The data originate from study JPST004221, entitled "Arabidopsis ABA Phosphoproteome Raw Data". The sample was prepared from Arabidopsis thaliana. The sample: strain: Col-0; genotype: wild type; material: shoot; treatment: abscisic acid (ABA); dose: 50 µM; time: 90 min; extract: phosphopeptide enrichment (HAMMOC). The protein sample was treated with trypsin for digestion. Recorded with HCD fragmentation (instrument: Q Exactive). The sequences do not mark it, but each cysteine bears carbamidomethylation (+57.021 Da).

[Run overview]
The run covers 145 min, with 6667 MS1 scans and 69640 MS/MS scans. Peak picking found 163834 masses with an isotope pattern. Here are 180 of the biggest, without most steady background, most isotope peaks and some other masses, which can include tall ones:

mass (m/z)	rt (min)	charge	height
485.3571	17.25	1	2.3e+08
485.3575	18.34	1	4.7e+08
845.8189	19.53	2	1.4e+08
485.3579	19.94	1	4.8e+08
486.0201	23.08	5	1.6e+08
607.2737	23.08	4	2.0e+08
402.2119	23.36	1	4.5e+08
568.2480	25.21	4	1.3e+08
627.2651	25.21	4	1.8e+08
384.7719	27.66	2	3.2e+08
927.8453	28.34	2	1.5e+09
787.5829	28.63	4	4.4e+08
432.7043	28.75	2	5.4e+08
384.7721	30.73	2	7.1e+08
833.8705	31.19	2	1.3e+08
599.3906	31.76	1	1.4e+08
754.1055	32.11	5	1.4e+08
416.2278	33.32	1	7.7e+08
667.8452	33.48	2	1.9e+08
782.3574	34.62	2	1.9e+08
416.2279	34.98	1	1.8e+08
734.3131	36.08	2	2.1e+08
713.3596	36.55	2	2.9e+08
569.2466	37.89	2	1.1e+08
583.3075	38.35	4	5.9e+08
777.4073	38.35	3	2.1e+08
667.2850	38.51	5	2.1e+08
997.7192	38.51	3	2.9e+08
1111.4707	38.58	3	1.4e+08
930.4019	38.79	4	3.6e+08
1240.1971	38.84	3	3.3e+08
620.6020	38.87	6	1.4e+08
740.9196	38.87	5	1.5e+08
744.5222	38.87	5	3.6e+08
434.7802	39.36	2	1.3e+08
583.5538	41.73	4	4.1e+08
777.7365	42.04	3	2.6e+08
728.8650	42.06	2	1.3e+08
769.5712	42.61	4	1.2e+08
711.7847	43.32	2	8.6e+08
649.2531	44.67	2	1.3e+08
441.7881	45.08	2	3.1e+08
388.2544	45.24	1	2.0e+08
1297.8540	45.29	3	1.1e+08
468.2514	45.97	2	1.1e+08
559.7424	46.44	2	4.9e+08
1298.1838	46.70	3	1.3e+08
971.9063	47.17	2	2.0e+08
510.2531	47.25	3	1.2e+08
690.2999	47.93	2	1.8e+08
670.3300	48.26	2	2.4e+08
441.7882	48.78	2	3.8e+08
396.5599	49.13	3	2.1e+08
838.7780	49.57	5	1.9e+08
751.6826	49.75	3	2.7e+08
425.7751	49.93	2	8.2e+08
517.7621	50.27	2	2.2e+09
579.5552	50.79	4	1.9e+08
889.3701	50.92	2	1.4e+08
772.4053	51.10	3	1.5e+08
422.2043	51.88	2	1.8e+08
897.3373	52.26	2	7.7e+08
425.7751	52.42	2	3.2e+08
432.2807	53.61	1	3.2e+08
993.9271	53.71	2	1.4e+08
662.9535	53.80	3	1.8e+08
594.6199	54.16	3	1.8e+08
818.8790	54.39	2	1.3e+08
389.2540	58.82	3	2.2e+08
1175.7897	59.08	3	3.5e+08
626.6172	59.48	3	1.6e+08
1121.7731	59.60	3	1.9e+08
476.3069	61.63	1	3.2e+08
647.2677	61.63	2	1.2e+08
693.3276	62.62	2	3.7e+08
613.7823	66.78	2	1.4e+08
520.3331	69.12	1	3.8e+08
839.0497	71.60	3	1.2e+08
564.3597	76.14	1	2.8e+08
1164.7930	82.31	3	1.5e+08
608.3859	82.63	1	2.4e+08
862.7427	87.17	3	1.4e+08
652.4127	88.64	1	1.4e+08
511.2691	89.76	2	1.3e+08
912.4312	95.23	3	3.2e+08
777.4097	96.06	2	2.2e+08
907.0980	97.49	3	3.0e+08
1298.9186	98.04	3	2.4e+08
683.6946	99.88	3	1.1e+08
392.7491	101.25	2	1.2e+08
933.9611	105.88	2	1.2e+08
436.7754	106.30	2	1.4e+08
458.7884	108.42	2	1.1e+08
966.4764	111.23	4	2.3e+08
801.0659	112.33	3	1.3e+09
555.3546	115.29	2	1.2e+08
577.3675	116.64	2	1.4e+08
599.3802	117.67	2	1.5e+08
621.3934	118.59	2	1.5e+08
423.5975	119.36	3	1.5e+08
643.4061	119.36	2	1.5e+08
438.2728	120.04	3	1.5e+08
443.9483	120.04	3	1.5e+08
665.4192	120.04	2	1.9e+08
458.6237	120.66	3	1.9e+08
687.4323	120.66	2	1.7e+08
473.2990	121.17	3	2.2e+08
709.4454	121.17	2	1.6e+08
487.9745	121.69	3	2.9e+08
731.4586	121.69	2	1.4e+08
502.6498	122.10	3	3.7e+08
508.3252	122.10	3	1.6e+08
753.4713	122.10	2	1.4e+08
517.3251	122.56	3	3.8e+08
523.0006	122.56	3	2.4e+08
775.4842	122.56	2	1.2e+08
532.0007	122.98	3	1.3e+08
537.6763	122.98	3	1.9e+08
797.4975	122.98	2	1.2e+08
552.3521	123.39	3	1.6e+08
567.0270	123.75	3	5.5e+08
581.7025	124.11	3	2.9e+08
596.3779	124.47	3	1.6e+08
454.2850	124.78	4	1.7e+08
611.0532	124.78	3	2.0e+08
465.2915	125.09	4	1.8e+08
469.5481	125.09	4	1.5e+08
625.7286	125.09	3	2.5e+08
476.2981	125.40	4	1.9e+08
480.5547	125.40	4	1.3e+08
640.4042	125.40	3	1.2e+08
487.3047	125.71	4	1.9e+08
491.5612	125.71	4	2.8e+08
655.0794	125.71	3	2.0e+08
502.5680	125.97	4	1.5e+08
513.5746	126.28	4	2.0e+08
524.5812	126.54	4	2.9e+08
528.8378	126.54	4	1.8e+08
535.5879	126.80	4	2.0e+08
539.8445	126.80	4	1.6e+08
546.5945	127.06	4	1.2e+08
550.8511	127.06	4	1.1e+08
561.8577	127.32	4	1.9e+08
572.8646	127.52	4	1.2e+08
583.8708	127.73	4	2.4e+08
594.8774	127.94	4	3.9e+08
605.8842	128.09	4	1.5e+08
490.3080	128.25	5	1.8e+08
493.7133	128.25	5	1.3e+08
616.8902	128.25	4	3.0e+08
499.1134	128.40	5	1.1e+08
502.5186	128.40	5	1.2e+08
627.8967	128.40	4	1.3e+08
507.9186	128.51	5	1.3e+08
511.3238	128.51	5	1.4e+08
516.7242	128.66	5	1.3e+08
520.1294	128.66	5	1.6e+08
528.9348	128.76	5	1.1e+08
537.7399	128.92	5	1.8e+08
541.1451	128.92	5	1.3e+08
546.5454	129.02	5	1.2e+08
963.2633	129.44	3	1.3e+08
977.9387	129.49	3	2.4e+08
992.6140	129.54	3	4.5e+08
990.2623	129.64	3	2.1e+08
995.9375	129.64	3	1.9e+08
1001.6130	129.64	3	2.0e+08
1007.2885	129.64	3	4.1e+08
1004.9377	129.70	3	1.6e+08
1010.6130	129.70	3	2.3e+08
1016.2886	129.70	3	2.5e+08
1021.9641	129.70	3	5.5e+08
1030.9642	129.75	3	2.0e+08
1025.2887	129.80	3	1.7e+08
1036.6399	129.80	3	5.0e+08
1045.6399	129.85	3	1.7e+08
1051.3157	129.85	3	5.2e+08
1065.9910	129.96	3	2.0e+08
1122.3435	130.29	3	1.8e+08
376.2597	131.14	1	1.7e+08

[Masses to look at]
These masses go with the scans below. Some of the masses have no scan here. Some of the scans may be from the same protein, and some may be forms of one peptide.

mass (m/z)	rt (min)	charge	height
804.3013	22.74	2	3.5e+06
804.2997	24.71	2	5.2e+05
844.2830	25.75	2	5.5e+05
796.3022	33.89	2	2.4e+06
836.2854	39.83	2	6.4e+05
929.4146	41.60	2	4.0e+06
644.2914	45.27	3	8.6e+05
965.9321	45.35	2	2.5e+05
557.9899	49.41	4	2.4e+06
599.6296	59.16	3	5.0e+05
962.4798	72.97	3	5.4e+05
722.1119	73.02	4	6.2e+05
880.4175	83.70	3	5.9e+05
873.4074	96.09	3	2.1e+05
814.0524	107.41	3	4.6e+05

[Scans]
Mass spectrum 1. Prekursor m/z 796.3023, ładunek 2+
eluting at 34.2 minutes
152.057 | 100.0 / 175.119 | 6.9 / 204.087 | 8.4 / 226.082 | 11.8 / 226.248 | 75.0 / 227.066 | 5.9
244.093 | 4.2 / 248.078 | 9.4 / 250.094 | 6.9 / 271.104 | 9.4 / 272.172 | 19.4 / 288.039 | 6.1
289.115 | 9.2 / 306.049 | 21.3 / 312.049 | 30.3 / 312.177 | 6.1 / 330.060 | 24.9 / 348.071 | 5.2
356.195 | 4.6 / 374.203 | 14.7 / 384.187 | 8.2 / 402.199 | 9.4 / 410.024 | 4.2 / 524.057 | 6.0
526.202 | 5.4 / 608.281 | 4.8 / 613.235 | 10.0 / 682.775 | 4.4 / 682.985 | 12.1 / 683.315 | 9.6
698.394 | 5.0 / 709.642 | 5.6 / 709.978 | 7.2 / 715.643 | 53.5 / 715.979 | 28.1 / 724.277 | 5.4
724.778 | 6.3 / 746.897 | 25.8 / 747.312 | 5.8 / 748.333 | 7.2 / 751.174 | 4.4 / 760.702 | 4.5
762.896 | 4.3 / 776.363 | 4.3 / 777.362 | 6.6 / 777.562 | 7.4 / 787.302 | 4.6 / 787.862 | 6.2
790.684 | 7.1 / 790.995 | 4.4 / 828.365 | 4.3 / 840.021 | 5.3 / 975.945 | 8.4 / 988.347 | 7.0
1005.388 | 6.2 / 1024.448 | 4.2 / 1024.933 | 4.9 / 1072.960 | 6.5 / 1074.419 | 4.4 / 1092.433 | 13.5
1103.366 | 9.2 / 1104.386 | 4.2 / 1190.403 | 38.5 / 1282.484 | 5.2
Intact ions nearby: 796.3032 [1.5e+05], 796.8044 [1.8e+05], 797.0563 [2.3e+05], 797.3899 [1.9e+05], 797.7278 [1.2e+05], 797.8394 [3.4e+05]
Fragment ions: y(10)+ = 1190.403, y(2)+ = 272.172, a(5)+ = 374.203, y(10)-H3PO4+ = 1092.433, y(5)+ = 613.235, b(4)-H2O+ = 271.104, b(5)+ = 402.199, y(9)+ = 1103.366, b(4)+ = 289.115, b(5)-H2O+ = 384.187, y(8)+ = 988.347, y(1)+ = 175.119, y(13)++ iso1 = 724.778, y(9)-H3PO4+ = 1005.388, precursor-H3PO4++ = 747.312, y(4)+ = 526.202, y(13)++ = 724.277, precursor-H2O++ = 787.302
Best hit: GSSGISDDMESSS[+79.9663]PR (fair); alternatively GSSGISDDMESS[+79.9663]SPR (speculative)
The fragments leave the site open.

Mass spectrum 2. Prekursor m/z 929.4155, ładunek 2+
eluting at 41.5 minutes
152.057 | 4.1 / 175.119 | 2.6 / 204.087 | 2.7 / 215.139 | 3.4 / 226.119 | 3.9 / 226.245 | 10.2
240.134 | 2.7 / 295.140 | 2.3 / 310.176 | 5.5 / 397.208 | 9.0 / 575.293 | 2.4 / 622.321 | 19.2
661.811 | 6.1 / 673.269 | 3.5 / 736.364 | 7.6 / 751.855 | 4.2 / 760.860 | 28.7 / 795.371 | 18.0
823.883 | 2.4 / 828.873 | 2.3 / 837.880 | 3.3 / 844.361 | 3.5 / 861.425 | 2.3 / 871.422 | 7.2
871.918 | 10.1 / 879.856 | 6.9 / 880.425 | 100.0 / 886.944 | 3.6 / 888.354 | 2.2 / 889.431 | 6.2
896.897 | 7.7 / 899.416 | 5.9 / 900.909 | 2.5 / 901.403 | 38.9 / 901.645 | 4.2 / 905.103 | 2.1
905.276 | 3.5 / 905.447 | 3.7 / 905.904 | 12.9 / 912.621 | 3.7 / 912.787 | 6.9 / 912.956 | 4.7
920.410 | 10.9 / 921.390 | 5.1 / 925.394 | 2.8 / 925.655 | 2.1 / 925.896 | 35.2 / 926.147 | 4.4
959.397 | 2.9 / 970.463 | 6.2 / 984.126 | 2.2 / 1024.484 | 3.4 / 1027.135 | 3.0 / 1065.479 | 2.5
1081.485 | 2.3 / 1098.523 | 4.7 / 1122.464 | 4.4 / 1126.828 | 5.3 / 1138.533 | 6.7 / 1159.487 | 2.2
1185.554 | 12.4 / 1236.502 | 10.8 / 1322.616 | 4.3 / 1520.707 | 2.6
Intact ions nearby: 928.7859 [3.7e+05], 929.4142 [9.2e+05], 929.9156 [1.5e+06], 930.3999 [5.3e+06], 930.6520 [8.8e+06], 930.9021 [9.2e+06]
Fragment ions: precursor-H3PO4++ = 880.425, y(13)++ = 760.860, y(5)+ = 622.321, y(14)-H3PO4++ = 795.371, y(10)+ = 1185.554, precursor-H2O++ = 920.410, b(11)+ = 1236.502, y(3)+ = 397.208, y(6)+ = 736.364, b(11)-H3PO4+ = 1138.533, y(8)+ = 970.463, y(11)++ = 661.811, y(2)+ = 310.176, y(9)+ = 1098.523, b(10)+ = 1122.464, y(11)+ = 1322.616, y(13)-H2O++ = 751.855, internal PQ = 226.119, y(14)++ = 844.361, b(6)+ = 673.269, b(10)-H3PO4+ = 1024.484, b(9)+ = 959.397, b(3)-H3PO4+ = 240.134, y(13)+ = 1520.707, y(15)-H3PO4++ = 823.883, b(6)-H3PO4+ = 575.293, b(9)-H3PO4+ = 861.425, b(8)+ = 888.354
Best hit: LGS[+79.9663]PTHSQAYNPQSYK (firm)

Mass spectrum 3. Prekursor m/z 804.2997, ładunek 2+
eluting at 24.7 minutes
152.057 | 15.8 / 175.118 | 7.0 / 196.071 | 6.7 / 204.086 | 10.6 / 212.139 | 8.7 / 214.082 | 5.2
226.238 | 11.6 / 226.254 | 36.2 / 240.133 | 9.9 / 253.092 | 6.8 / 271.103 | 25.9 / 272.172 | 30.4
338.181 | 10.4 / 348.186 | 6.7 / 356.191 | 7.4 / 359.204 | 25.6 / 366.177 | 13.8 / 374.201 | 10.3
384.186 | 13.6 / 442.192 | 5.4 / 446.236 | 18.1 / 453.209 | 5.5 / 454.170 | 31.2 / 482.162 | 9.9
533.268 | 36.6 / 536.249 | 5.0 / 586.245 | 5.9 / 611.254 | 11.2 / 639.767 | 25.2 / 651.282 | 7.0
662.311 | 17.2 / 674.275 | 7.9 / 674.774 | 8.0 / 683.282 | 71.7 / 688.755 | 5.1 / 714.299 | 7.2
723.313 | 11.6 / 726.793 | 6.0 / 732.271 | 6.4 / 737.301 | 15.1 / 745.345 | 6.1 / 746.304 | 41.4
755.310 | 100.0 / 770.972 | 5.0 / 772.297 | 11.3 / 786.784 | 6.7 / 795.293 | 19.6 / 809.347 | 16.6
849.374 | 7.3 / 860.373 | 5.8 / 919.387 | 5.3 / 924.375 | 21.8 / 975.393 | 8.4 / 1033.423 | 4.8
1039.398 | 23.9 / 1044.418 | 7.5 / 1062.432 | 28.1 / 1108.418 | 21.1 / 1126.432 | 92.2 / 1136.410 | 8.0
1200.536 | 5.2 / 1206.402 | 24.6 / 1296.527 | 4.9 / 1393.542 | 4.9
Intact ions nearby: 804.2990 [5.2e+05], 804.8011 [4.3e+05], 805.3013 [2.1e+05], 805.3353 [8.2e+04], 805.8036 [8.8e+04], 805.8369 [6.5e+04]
Fragment ions: precursor-H3PO4++ = 755.310, y(13)-H3PO4++ = 683.282, y(5)+ = 533.268, y(2)+ = 272.172, b(4)-H2O+ = 271.103, y(3)+ = 359.204, y(12)-H3PO4++ = 639.767, y(10)+ = 1206.402, y(9)+ = 1039.398, y(8)+ = 924.375, y(10)-H3PO4+ = 1108.418, precursor-H2O++ = 795.293, y(4)+ = 446.236, y(6)+ = 662.311, y(7)+ = 809.347, b(5)-H2O+ = 384.186, precursor-CH4SO++ = 772.297, y(11)-H3PO4++ = 611.254, y(1)+ = 175.118, y(13)++ = 732.271, y(7)-CH4SO+ = 745.345, y(14)-H3PO4++ = 726.793, b(7)-H3PO4+ = 586.245, y(8)-CH4SO+ = 860.373, b(3)-H2O+ = 214.082, y(12)++ = 688.755
Best hit: GSSGIS[+79.9663]DDM[+15.9949]ESSSPR (fair); alternatively GSS[+79.9663]GISDDM[+15.9949]ESSSPR (speculative)
The fragments leave the site open.

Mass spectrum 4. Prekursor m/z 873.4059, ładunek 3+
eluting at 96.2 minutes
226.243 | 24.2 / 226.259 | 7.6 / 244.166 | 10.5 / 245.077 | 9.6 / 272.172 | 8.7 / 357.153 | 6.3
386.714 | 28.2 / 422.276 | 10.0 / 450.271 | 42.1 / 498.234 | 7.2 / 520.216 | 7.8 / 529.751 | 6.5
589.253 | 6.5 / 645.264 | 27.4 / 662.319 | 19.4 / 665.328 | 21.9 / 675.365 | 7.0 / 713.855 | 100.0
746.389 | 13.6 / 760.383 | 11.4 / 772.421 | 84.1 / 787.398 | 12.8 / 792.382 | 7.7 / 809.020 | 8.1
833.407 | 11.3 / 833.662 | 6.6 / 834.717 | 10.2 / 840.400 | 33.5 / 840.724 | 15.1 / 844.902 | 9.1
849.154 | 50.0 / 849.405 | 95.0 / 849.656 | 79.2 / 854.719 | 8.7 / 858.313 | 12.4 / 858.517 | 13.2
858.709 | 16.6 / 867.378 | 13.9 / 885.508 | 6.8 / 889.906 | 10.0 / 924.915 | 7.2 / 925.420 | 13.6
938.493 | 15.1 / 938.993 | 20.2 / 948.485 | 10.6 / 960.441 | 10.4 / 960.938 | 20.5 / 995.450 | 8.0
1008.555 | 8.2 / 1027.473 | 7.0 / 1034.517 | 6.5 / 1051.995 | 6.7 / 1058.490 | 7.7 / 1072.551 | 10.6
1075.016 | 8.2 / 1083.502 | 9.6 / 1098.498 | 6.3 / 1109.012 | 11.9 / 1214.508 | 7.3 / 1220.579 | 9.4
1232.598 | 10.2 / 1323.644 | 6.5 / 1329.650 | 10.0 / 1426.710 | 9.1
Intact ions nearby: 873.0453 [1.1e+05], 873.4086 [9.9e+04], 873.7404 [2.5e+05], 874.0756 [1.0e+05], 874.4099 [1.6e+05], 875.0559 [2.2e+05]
Fragment ions: y(13)++ = 713.855, internal PPVGV = 450.271, b(5)-H3PO4+ = 645.264, y(12)++ = 665.328, y(18)++ iso1 = 938.993, y(18)++ = 938.493, y(7)+ = 787.398, y(2)+ = 244.166, y(11)+ = 1232.598, y(12)+ = 1329.650, y(13)+ = 1426.710
Best hit: [+42.0106]-S[+79.9663]QYNQPPVGVPPPQGYPPEGYPK (good)

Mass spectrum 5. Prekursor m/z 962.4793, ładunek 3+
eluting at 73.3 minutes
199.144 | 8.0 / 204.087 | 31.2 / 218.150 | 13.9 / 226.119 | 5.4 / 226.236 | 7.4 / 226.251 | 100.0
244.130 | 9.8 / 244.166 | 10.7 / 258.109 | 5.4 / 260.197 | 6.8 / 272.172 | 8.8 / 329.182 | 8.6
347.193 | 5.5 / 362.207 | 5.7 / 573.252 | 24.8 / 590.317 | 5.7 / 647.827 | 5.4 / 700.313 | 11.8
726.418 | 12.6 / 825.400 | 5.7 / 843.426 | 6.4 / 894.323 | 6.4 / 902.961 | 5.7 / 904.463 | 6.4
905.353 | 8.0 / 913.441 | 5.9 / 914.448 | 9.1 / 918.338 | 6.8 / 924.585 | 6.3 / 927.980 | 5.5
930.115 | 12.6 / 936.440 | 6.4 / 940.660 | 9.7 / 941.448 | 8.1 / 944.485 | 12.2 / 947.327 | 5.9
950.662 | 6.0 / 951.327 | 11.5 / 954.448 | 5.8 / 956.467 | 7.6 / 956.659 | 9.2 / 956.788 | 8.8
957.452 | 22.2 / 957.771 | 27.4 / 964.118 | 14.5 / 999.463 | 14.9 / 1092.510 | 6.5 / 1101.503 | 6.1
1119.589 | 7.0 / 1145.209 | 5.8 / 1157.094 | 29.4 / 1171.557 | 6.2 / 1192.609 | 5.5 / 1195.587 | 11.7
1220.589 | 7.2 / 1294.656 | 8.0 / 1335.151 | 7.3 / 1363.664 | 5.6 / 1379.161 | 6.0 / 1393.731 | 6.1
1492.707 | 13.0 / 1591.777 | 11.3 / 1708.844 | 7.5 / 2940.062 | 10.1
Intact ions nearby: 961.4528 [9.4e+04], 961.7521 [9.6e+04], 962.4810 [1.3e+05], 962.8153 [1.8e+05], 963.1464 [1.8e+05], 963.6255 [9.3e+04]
Fragment ions: y(21)++ = 1157.094, b(5)+ = 573.252, b(9)+ = 999.463, y(2)+ = 218.150, y(13)+ = 1492.707, b(11)+ = 1195.587, y(14)+ = 1591.777, b(2)+ = 244.130, y(3)-H2O+ = 329.182, b(12)+ = 1294.656, precursor-H2O+++ = 956.467, b(22)++ = 1220.589, y(10)+ = 1119.589, y(8)+ = 904.463, b(13)+ = 1393.731, y(25)++ = 1379.161, y(12)+ = 1363.664, y(3)+ = 347.193, y(22)++ = 1192.609, b(2)-H2O+ = 226.119, b(12)++ = 647.827
Best hit: KDEEAPVETPVVVEDESKTEEVVEAK (firm)

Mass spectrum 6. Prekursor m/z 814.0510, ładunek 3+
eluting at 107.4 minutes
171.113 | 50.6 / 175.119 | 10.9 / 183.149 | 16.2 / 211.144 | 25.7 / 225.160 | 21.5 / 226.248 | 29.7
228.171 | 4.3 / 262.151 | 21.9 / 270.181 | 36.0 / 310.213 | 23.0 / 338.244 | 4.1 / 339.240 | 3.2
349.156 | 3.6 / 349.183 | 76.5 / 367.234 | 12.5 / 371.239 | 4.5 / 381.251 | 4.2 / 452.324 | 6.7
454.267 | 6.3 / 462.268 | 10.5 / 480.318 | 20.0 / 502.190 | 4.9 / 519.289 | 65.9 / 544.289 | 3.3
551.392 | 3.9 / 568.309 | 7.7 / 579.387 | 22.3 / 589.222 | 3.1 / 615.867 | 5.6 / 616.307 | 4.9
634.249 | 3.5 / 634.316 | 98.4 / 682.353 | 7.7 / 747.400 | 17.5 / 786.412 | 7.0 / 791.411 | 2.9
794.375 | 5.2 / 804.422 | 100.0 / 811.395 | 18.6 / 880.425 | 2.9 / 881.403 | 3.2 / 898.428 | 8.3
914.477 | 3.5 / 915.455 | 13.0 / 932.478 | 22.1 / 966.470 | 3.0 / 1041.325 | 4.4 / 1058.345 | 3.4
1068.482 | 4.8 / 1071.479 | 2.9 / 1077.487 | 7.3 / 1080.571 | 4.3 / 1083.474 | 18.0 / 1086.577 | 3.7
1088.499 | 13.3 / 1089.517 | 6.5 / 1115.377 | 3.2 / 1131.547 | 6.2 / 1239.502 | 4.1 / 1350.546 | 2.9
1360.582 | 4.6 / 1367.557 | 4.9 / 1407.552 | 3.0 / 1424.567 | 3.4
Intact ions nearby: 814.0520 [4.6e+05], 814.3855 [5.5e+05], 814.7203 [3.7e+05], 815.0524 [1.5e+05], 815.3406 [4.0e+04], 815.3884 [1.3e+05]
Fragment ions: y(3)+ = 349.183, y(5)+ = 519.289, y(10)+ = 932.478, y(2)+ = 262.151, y(7)+ = 747.400, y(10)-NH3+ = 915.455, y(1)+ = 175.119, y(4)+ = 462.268, y(10)-H2O+ = 914.477
Best hit: VPQQFNN[+0.9840]QYSYHGGADLGISSR via the M+1 peak (speculative); alternatively VPQQFN[+0.9840]NQYSYHGGADLGISSR via the M+1 peak (speculative); alternatively VPQQ[+0.9840]FNNQYSYHGGADLGISSR via the M+1 peak (speculative); alternatively VPQQFNNQ[+0.9840]YSYHGGADLGISSR via the M+1 peak (speculative)

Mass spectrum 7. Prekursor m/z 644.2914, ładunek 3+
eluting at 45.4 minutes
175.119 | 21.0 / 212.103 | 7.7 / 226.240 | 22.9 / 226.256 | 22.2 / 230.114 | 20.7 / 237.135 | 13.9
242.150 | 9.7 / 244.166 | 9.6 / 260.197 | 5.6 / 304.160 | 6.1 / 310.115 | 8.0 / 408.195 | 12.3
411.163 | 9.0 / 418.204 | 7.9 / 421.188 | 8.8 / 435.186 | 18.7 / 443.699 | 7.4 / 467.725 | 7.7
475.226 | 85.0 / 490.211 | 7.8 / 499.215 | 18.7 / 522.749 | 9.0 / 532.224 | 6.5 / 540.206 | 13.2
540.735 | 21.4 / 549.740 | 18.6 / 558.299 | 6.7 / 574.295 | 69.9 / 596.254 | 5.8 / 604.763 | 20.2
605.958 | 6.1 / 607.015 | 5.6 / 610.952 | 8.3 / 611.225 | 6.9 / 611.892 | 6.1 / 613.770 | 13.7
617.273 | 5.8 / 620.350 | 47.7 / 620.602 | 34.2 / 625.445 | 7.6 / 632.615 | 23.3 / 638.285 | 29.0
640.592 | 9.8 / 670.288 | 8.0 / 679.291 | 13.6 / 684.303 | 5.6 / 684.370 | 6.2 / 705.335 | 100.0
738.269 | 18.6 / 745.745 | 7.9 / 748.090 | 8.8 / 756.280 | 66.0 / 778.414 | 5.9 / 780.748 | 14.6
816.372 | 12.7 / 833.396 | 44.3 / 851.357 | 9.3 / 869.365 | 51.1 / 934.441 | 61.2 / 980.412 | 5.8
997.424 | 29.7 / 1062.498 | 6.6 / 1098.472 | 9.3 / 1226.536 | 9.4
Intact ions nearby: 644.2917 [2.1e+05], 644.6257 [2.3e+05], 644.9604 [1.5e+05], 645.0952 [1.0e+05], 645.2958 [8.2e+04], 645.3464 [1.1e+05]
Fragment ions: y(6)+ = 705.335, y(4)+ = 475.226, y(5)+ = 574.295, b(7)+ = 756.280, y(8)+ = 934.441, b(8)+ = 869.365, y(7)+ = 833.396, b(9)+ = 997.424, precursor-H2O+++ = 638.285, b(10)-H2O++ = 540.735, y(1)+ = 175.119, internal QT = 230.114, b(11)-H2O++ = 604.763, b(8)++ = 435.186, b(9)++ = 499.215, b(7)-H2O+ = 738.269, b(10)++ = 549.740, b(11)++ = 613.770, b(12)++ = 679.291, b(5)+ = 540.206, y(7)-NH3+ = 816.372, y(7)-H2O++ = 408.195, internal LQ = 242.150, b(11)+ = 1226.536, b(8)-H2O+ = 851.357, b(10)+ = 1098.472, y(9)-H2O++ = 522.749, b(4)+ = 411.163, b(12)-H2O++ = 670.288, b(3)+ = 310.115, y(3)+ = 418.204, b(9)-H2O++ = 490.211, y(8)++ = 467.725, internal QT-H2O = 212.103, y(9)+ = 1062.498, y(2)+ = 304.160
Best hit: N[+0.9840]GHTESELQTQMVGNER (firm)

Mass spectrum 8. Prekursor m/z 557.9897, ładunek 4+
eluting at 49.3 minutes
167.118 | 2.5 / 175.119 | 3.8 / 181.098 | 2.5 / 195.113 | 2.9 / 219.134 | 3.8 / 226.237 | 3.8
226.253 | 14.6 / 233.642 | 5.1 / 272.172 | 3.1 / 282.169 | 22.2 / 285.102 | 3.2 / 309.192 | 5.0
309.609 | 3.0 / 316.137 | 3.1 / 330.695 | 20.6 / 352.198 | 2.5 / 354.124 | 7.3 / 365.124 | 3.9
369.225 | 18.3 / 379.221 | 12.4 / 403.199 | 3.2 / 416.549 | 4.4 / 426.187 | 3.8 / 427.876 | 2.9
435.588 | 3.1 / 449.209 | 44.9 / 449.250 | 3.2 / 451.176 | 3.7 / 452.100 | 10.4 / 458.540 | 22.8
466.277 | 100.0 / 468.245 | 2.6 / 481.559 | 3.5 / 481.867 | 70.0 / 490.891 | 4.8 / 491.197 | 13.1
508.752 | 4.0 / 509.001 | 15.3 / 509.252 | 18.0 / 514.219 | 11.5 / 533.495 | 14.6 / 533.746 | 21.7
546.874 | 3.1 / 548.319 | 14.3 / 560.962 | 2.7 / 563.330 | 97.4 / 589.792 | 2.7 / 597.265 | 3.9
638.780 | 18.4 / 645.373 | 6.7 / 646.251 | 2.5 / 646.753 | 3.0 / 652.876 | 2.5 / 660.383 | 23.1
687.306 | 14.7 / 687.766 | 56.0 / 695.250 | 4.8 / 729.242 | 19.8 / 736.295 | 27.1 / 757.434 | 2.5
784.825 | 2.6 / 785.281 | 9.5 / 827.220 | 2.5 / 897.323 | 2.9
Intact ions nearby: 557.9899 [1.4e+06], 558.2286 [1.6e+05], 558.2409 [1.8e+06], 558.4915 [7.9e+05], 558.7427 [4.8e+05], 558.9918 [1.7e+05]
Fragment ions: none made
Best hit: unknown

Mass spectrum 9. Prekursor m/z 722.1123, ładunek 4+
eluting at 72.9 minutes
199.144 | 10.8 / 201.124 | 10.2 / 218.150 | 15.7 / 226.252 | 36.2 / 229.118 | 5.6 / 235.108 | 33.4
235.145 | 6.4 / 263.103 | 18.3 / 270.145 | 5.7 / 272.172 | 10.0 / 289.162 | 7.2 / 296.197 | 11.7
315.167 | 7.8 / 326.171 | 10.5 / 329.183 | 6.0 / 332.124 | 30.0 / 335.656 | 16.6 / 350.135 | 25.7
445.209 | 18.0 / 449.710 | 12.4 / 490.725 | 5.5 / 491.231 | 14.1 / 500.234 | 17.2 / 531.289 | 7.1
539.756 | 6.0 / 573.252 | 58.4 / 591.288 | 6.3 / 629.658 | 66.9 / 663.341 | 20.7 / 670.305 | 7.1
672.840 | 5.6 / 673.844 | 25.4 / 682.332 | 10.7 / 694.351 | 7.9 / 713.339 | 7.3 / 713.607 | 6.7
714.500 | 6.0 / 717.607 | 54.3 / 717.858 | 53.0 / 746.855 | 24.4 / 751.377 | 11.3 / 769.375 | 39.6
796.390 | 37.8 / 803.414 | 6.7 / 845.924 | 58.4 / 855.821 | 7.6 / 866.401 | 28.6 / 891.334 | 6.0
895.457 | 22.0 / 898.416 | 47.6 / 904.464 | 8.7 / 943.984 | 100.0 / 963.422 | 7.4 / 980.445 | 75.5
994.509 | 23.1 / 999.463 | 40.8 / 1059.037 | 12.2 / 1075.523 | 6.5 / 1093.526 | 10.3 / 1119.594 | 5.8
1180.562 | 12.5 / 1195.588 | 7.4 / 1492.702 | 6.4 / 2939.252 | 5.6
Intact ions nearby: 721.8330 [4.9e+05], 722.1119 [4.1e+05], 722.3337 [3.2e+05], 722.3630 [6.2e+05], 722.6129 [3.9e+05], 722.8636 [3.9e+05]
The same neutral mass as scan 5, in a different charge state and at about the same time. Recurring here: that scan's b(5)+, b(9)+, b(11)+, y(2)+, y(8)+, y(10)+ and y(13)+.
Fragment ions: y(17)++ = 943.984, y(17)+++ = 629.658, b(5)+ = 573.252, y(15)++ = 845.924, precursor-H2O++++ = 717.607, precursor-NH3++++ = 717.858, b(8)+ = 898.416, b(9)+ = 999.463, b(7)+ = 769.375, y(14)++ = 796.390, y(13)++ = 746.855, y(18)++ = 994.509, y(16)++ = 895.457, y(18)+++ = 663.341, b(9)++ = 500.234, b(6)++ = 335.656, y(2)+ = 218.150, b(9)-H2O++ = 491.231, b(8)++ = 449.710, y(19)++ = 1059.037, internal PVV = 296.197, internal VV = 199.144, y(12)++ = 682.332, internal PVE = 326.171, y(2)-NH3+ = 201.124, y(8)+ = 904.464, b(11)+ = 1195.588, b(6)+ = 670.305, y(7)+ = 803.414, y(13)+ = 1492.702, b(10)-H2O++ = 539.756, y(3)-H2O+ = 329.183, y(10)+ = 1119.594, internal VE = 229.118
Best hit: KDEEAPVETPVVVEDESKTEEVVEAK (firm)

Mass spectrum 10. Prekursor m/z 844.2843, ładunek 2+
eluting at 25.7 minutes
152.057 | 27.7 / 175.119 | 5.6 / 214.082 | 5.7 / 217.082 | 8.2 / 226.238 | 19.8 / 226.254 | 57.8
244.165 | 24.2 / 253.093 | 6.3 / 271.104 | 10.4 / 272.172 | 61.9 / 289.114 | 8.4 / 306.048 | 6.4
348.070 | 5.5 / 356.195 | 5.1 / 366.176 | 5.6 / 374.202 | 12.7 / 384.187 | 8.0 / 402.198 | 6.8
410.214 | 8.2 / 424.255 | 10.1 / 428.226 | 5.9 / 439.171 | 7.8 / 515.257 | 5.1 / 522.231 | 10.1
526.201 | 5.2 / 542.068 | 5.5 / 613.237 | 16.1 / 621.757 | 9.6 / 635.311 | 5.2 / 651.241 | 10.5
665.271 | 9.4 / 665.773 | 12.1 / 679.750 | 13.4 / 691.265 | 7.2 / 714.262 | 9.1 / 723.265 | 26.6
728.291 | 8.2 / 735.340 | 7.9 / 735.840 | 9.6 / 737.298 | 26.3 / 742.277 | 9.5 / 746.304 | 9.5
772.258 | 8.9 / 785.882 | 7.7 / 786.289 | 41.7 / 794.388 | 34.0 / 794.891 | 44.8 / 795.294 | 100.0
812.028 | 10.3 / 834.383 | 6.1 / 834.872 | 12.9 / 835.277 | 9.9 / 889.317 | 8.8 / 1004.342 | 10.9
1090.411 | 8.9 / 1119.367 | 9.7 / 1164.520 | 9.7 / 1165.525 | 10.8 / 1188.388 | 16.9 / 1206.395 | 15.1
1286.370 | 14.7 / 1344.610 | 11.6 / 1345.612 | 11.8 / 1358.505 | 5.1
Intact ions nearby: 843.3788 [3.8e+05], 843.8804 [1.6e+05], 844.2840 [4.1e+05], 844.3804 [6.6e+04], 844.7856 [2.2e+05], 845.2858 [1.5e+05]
Fragment ions: precursor-H3PO4++ = 795.294, y(2)+ = 272.172, y(13)-H3PO4++ = 723.265, y(10)-H3PO4+ = 1188.388, y(5)+ = 613.237, y(10)+ = 1286.370, y(12)-H3PO4++ = 679.750, a(5)+ = 374.202, y(8)+ = 1004.342, y(11)-H3PO4++ = 651.241, b(4)-H2O+ = 271.104, precursor-H2O++ = 835.277, y(9)+ = 1119.367, y(6)+ = 742.277, y(13)++ = 772.258, y(7)+ = 889.317, b(4)+ = 289.114, internal ES = 217.082, b(5)-H2O+ = 384.187, y(3)+ = 439.171, b(5)+ = 402.198, y(4)-H3PO4+ = 428.226, b(3)-H2O+ = 214.082, y(1)+ = 175.119, y(4)+ = 526.201, y(5)-H3PO4+ = 515.257, y(12)-H3PO4+ = 1358.505
Best hit: GSSGIS[+79.9663]DDM[+15.9949]ESSS[+79.9663]PR (firm)

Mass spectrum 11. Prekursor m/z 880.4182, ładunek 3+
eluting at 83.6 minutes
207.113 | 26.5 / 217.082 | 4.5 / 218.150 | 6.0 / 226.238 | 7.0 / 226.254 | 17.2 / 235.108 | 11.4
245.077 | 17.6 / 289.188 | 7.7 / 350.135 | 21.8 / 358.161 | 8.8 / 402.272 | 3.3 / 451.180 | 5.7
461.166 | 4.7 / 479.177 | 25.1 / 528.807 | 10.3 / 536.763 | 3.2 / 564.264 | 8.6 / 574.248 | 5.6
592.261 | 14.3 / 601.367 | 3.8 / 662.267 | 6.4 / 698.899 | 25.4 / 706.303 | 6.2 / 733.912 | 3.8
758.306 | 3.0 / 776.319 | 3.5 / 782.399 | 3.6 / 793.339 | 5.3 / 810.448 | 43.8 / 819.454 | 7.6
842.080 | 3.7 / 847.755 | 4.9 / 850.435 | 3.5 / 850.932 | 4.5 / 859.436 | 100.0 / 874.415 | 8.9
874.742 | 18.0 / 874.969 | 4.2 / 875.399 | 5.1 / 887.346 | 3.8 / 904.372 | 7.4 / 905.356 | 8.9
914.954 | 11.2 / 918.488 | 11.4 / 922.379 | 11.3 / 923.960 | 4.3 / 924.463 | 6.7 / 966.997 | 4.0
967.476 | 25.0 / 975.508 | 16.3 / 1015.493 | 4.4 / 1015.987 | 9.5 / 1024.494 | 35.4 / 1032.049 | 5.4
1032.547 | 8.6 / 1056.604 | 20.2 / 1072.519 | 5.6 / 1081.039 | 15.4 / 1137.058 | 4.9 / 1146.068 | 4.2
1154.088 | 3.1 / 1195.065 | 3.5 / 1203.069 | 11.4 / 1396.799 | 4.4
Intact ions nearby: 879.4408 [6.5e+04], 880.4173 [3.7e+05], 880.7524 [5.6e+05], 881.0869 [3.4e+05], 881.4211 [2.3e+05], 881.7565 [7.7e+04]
Fragment ions: y(18)++ = 859.436, y(18)-H3PO4++ = 810.448, y(21)++ = 1024.494, a(2)+ = 207.113, y(15)++ = 698.899, b(4)+ = 479.177, y(20)++ = 967.476, b(3)+ = 350.135, y(12)+ = 1056.604, precursor-NH3+++ = 874.742, internal DE = 245.077, y(21)-H3PO4++ = 975.508, y(22)++ = 1081.039, b(5)+ = 592.261, y(20)-H3PO4++ = 918.488, b(2)+ = 235.108, y(24)++ = 1203.069, b(8)+ = 922.379, y(19)-H2O++ = 914.954, y(12)++ = 528.807, y(21)-NH3++ = 1015.987, b(8)-NH3+ = 905.356, precursor-H2O+++ = 874.415, internal DEL = 358.161, a(5)+ = 564.264, y(22)-H3PO4++ iso1 = 1032.547, y(3)+ = 289.188, b(8)-H2O+ = 904.372, y(19)++ iso1 = 924.463, internal PGS[+79.9663]PSR = 662.267, b(6)+ = 706.303, y(2)+ = 218.150, a(4)+ = 451.180, y(22)-NH3++ = 1072.519, b(5)-H2O+ = 574.248, y(22)-H3PO4++ = 1032.049, b(7)+ = 793.339, precursor-H3PO4+++ = 847.755, b(4)-H2O+ = 461.166, internal SE = 217.082, y(18)-H2O++ iso1 = 850.932, y(15)+ = 1396.799, y(21)-H2O++ = 1015.493, y(19)++ = 923.960, y(19)-H3PO4++ = 874.969, y(7)+ = 601.367, y(16)++ = 782.399, y(18)-H2O++ = 850.435, y(4)+ = 402.272, y(24)-H3PO4++ = 1154.088
Best hit: SFDELNSEPGS[+79.9663]PSRPGTSIGAAIAAK (firm)

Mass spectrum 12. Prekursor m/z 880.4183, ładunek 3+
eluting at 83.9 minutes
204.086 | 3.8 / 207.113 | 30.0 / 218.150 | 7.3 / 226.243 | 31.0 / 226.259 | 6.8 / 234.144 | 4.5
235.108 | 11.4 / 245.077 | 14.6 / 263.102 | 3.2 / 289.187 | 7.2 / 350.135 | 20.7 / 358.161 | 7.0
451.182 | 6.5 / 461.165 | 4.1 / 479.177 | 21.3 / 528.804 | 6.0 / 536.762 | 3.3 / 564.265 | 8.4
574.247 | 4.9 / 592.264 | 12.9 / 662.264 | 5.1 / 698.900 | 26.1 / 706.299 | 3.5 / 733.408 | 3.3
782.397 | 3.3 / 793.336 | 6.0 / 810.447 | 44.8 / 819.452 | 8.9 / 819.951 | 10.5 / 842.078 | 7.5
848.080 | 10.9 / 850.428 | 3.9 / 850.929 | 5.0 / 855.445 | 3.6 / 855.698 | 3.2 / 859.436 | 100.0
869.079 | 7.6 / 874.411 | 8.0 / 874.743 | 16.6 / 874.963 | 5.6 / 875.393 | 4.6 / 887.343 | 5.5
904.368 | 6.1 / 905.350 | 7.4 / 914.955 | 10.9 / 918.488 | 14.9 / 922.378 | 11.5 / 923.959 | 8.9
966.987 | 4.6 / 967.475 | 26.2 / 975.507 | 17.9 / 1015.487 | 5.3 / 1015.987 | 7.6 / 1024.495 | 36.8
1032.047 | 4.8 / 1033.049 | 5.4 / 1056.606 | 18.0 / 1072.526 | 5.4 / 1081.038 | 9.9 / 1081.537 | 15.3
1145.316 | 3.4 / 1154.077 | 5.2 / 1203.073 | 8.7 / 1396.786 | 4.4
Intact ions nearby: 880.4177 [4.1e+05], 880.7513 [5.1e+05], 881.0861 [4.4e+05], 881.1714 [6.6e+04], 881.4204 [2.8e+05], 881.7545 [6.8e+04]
The same precursor as scan 11 and at about the same time. Shared peaks include that scan's y(15)++, y(16)++, y(18)++, y(19)++, y(20)++, y(21)++, y(22)++ and y(24)++.
Fragment ions: y(18)++ = 859.436, y(18)-H3PO4++ = 810.447, y(21)++ = 1024.495, a(2)+ = 207.113, y(20)++ = 967.475, y(15)++ = 698.900, b(4)+ = 479.177, b(3)+ = 350.135, y(12)+ = 1056.606, y(21)-H3PO4++ = 975.507, precursor-NH3+++ = 874.743, y(22)++ iso1 = 1081.537, y(20)-H3PO4++ = 918.488, internal DE = 245.077, b(5)+ = 592.264, b(8)+ = 922.378, b(2)+ = 235.108, y(19)-H2O++ = 914.955, y(22)++ = 1081.038, y(19)++ = 923.959, y(24)++ = 1203.073, a(5)+ = 564.265, precursor-H2O+++ = 874.411, y(21)-NH3++ = 1015.987, b(8)-NH3+ = 905.350, y(2)+ = 218.150, y(3)+ = 289.187, internal DEL = 358.161, a(4)+ = 451.182, b(8)-H2O+ = 904.368, y(12)++ = 528.804, b(7)+ = 793.336, y(19)-H3PO4++ = 874.963, y(22)-NH3++ = 1072.526, y(21)-H2O++ = 1015.487, y(24)-H3PO4++ = 1154.077, internal PGS[+79.9663]PSR = 662.264, y(18)-NH3++ = 850.929, b(5)-H2O+ = 574.247, y(22)-H3PO4++ = 1032.047, y(15)+ = 1396.786, b(4)-H2O+ = 461.165, y(18)-H2O++ = 850.428, b(6)+ = 706.299, y(16)-H3PO4++ = 733.408, y(16)++ = 782.397, internal FD = 263.102
Best hit: SFDELNSEPGS[+79.9663]PSRPGTSIGAAIAAK (good)

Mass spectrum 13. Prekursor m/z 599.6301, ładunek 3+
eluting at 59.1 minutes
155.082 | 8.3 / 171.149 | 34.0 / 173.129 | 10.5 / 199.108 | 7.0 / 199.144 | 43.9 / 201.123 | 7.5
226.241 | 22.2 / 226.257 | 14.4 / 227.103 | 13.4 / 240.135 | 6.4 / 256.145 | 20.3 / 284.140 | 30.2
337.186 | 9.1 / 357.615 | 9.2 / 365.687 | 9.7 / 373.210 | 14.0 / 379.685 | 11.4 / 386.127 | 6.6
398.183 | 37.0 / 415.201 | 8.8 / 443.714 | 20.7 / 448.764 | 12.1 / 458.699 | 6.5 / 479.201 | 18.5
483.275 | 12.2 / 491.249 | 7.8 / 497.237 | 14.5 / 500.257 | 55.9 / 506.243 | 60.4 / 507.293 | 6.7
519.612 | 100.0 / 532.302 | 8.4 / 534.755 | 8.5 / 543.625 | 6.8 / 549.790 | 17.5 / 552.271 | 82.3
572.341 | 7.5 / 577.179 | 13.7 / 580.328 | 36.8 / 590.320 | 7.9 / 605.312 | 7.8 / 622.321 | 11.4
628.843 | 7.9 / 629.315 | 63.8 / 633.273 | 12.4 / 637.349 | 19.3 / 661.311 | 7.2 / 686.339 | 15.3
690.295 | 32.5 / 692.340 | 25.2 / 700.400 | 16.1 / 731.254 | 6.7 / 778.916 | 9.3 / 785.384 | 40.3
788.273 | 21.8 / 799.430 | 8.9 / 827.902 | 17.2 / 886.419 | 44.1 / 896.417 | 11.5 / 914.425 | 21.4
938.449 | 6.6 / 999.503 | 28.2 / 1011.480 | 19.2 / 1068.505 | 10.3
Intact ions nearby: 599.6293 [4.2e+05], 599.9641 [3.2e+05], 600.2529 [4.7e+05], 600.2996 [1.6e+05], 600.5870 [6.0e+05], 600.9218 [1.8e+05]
Fragment ions: y(14)+++ = 552.271, y(11)++ = 629.315, y(11)-H3PO4++ = 580.328, b(10)-H3PO4+ = 999.503, y(12)-H3PO4++ = 637.349, y(14)++ = 827.902, y(6)+ = 700.400, y(12)++ = 686.339, y(3)+ = 373.210, y(9)-H3PO4++ = 483.275, y(8)++ = 448.764, y(14)-H3PO4++ = 778.916, y(5)+ = 572.341, b(3)+ = 240.135
Best hit: AAPWNPPS[+79.9663]PVQAKPEK (firm)

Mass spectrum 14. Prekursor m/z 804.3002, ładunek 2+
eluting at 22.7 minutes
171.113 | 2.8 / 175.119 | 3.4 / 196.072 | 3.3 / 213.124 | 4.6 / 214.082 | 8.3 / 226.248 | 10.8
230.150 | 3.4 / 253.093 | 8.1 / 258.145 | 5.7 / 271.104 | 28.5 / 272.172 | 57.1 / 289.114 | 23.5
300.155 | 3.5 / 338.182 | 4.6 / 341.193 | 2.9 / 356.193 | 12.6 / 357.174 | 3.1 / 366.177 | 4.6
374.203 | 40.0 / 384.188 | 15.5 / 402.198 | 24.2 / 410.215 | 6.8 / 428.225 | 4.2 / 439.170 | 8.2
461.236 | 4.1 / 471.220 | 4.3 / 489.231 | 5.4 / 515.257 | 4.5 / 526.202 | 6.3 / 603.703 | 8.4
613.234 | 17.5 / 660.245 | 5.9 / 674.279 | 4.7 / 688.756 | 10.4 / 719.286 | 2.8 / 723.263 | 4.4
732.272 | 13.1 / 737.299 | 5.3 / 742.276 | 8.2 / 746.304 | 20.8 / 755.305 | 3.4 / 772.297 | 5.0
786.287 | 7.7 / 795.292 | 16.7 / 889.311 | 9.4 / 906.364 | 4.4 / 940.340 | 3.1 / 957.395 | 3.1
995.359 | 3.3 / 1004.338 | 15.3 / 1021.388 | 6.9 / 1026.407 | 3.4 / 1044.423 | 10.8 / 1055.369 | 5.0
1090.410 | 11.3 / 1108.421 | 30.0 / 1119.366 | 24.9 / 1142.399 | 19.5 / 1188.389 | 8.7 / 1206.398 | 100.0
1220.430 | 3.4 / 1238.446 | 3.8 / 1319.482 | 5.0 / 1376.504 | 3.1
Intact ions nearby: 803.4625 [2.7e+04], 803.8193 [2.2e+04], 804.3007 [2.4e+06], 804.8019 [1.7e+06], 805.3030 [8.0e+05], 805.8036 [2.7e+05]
Relative to scan 10, this peptide measures about 79.97 Da lighter. The peaks in common include scan 10's y(2)+, y(3)+, y(4)+, y(5)+, y(6)+, y(7)+, y(8)+ and y(9)+. Moved by the same mass, divided by the ion's charge: scan 10's y(10)+ to 1206.398, y(13)++ to 732.272.
Fragment ions: y(10)+ = 1206.398, y(2)+ = 272.172, a(5)+ = 374.203, y(10)-H3PO4+ = 1108.421, b(4)-H2O+ = 271.104, y(9)+ = 1119.366, b(5)+ = 402.198, b(4)+ = 289.114, y(10)-CH4SO+ = 1142.399, y(5)+ = 613.234, precursor-H2O++ = 795.292, b(5)-H2O+ = 384.188, y(8)+ = 1004.338, y(13)++ = 732.272, y(12)++ = 688.756, y(7)+ = 889.311, y(10)-H2O+ = 1188.389, y(10)++ = 603.703, b(3)-H2O+ = 214.082, y(6)+ = 742.276, y(3)+ = 439.170, y(9)-H3PO4+ = 1021.388, y(4)+ = 526.202, y(11)++ = 660.245, internal SGI = 258.145, b(6)+ = 489.231, y(11)+ = 1319.482, precursor-CH4SO++ = 772.297, y(9)-CH4SO+ = 1055.369, y(5)-H3PO4+ = 515.257, y(13)-H2O++ = 723.263, y(8)-H3PO4+ = 906.364, b(6)-H2O+ = 471.220, y(4)-H3PO4+ = 428.225, a(6)+ = 461.236, b(13)-H3PO4+ = 1238.446, precursor-H3PO4++ = 755.305, y(1)+ = 175.119, b(10)+ = 995.359, y(12)+ = 1376.504, y(8)-CH4SO+ = 940.340, y(3)-H3PO4+ = 341.193, b(8)+ = 719.286, internal GI = 171.113
Best hit: GSSGISDDM[+15.9949]ESSS[+79.9663]PR (firm)

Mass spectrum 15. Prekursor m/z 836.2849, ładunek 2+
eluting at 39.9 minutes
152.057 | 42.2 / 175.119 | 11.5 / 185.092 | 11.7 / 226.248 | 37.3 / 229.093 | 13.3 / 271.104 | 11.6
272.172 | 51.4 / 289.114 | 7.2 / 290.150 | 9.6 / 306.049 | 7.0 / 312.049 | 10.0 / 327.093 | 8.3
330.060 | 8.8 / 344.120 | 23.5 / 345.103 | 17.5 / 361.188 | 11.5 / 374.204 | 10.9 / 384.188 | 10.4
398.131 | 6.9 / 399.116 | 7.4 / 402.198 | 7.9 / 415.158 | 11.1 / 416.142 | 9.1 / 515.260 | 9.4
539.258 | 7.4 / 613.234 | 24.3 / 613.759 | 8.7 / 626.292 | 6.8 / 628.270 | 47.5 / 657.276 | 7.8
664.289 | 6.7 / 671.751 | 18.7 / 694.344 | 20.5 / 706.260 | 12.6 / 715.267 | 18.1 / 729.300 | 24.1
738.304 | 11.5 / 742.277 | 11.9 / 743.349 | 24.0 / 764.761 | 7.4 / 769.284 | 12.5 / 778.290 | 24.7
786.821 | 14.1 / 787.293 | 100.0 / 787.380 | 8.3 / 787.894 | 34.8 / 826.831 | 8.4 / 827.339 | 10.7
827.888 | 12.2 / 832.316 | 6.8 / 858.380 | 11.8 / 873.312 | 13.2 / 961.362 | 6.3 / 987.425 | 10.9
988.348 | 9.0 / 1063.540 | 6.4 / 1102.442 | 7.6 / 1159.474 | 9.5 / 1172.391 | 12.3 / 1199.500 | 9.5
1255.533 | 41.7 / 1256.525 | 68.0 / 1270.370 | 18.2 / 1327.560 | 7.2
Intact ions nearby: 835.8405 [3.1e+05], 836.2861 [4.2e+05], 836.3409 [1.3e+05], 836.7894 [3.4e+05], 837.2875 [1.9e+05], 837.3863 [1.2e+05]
Compared with scan 10, this peptide measures about 16.00 Da lighter. The peaks in common include scan 10's b(4)+, b(5)+, y(1)+, y(2)+, y(5)+ and y(6)+. Shifted by that mass: that scan's y(7)+ to 873.312, y(8)+ to 988.348, y(10)+ to 1270.370.
Fragment ions: precursor-H3PO4++ = 787.293, y(2)+ = 272.172, y(5)+ = 613.234, y(12)-H3PO4++ = 671.751, y(10)+ = 1270.370, y(13)-H3PO4++ = 715.267, y(7)+ = 873.312, y(10)-H3PO4+ = 1172.391, y(6)+ = 742.277, b(4)-H2O+ = 271.104, y(1)+ = 175.119, a(5)+ = 374.204, b(5)-H2O+ = 384.188, y(5)-H3PO4+ = 515.260, y(8)+ = 988.348, b(5)+ = 402.198, b(4)+ = 289.114, b(9)-H3PO4+ = 832.316, b(10)-H3PO4+ = 961.362
Best hit: GSSGIS[+79.9663]DDMESSS[+79.9663]PR (good); alternatively GSSGIS[+79.9663]DDMES[+79.9663]SSPR (speculative)
The fragments leave the site open.

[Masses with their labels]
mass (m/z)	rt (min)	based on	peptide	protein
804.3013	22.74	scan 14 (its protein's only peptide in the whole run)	GSSGISDDM[+15.9949]ESSS[+79.9663]PR	VPS39 (rests on one peptide)
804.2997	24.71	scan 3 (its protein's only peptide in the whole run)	GSSGIS[+79.9663]DDM[+15.9949]ESSSPR (site uncertain)	VPS39 (rests on one peptide)
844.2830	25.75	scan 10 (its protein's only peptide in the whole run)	GSSGIS[+79.9663]DDM[+15.9949]ESSS[+79.9663]PR	VPS39 (rests on one peptide)
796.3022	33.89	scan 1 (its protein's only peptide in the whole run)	GSSGISDDMESSS[+79.9663]PR (site uncertain)	VPS39 (rests on one peptide)
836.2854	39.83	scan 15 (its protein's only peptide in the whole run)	GSSGIS[+79.9663]DDMESSS[+79.9663]PR (site uncertain)	VPS39 (rests on one peptide)
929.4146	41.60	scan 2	LGS[+79.9663]PTHSQAYNPQSYK	TRAF1A
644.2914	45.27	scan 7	N[+0.9840]GHTESELQTQMVGNER	Non-lysosomal glucosylceramidase (A0A5S9XRL0)
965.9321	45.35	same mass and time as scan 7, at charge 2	N[+0.9840]GHTESELQTQMVGNER	Non-lysosomal glucosylceramidase (A0A5S9XRL0)
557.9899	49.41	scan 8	unlabelled	-
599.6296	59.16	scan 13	AAPWNPPS[+79.9663]PVQAKPEK	TRAF1A
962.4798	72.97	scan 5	KDEEAPVETPVVVEDESKTEEVVEAK	CCaP1
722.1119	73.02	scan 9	KDEEAPVETPVVVEDESKTEEVVEAK	CCaP1
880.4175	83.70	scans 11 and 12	SFDELNSEPGS[+79.9663]PSRPGTSIGAAIAAK	Non-lysosomal glucosylceramidase (A0A5S9XRL0)
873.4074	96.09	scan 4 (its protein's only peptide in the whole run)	[+42.0106]-S[+79.9663]QYNQPPVGVPPPQGYPPEGYPK	WIH2 (rests on one peptide)
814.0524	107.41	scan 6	VPQQFNN[+0.9840]QYSYHGGADLGISSR via the M+1 peak (only a guess)	TRAF1A, if the peptide is right

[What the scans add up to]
- Scans 2 and 13: 2 peptides of TNF receptor-associated factor homolog 1a (TRAF1A, Q8RY18). These scans cover residues 690-705 and 801-816 of its 1055 residues. Scan 6 may belong here too.
- Scans 7, 11 and 12: 2 peptides of Non-lysosomal glucosylceramidase (C24_LOCUS17486, A0A5S9XRL0). These scans cover residues 4-20 and 320-345 of its 922 residues.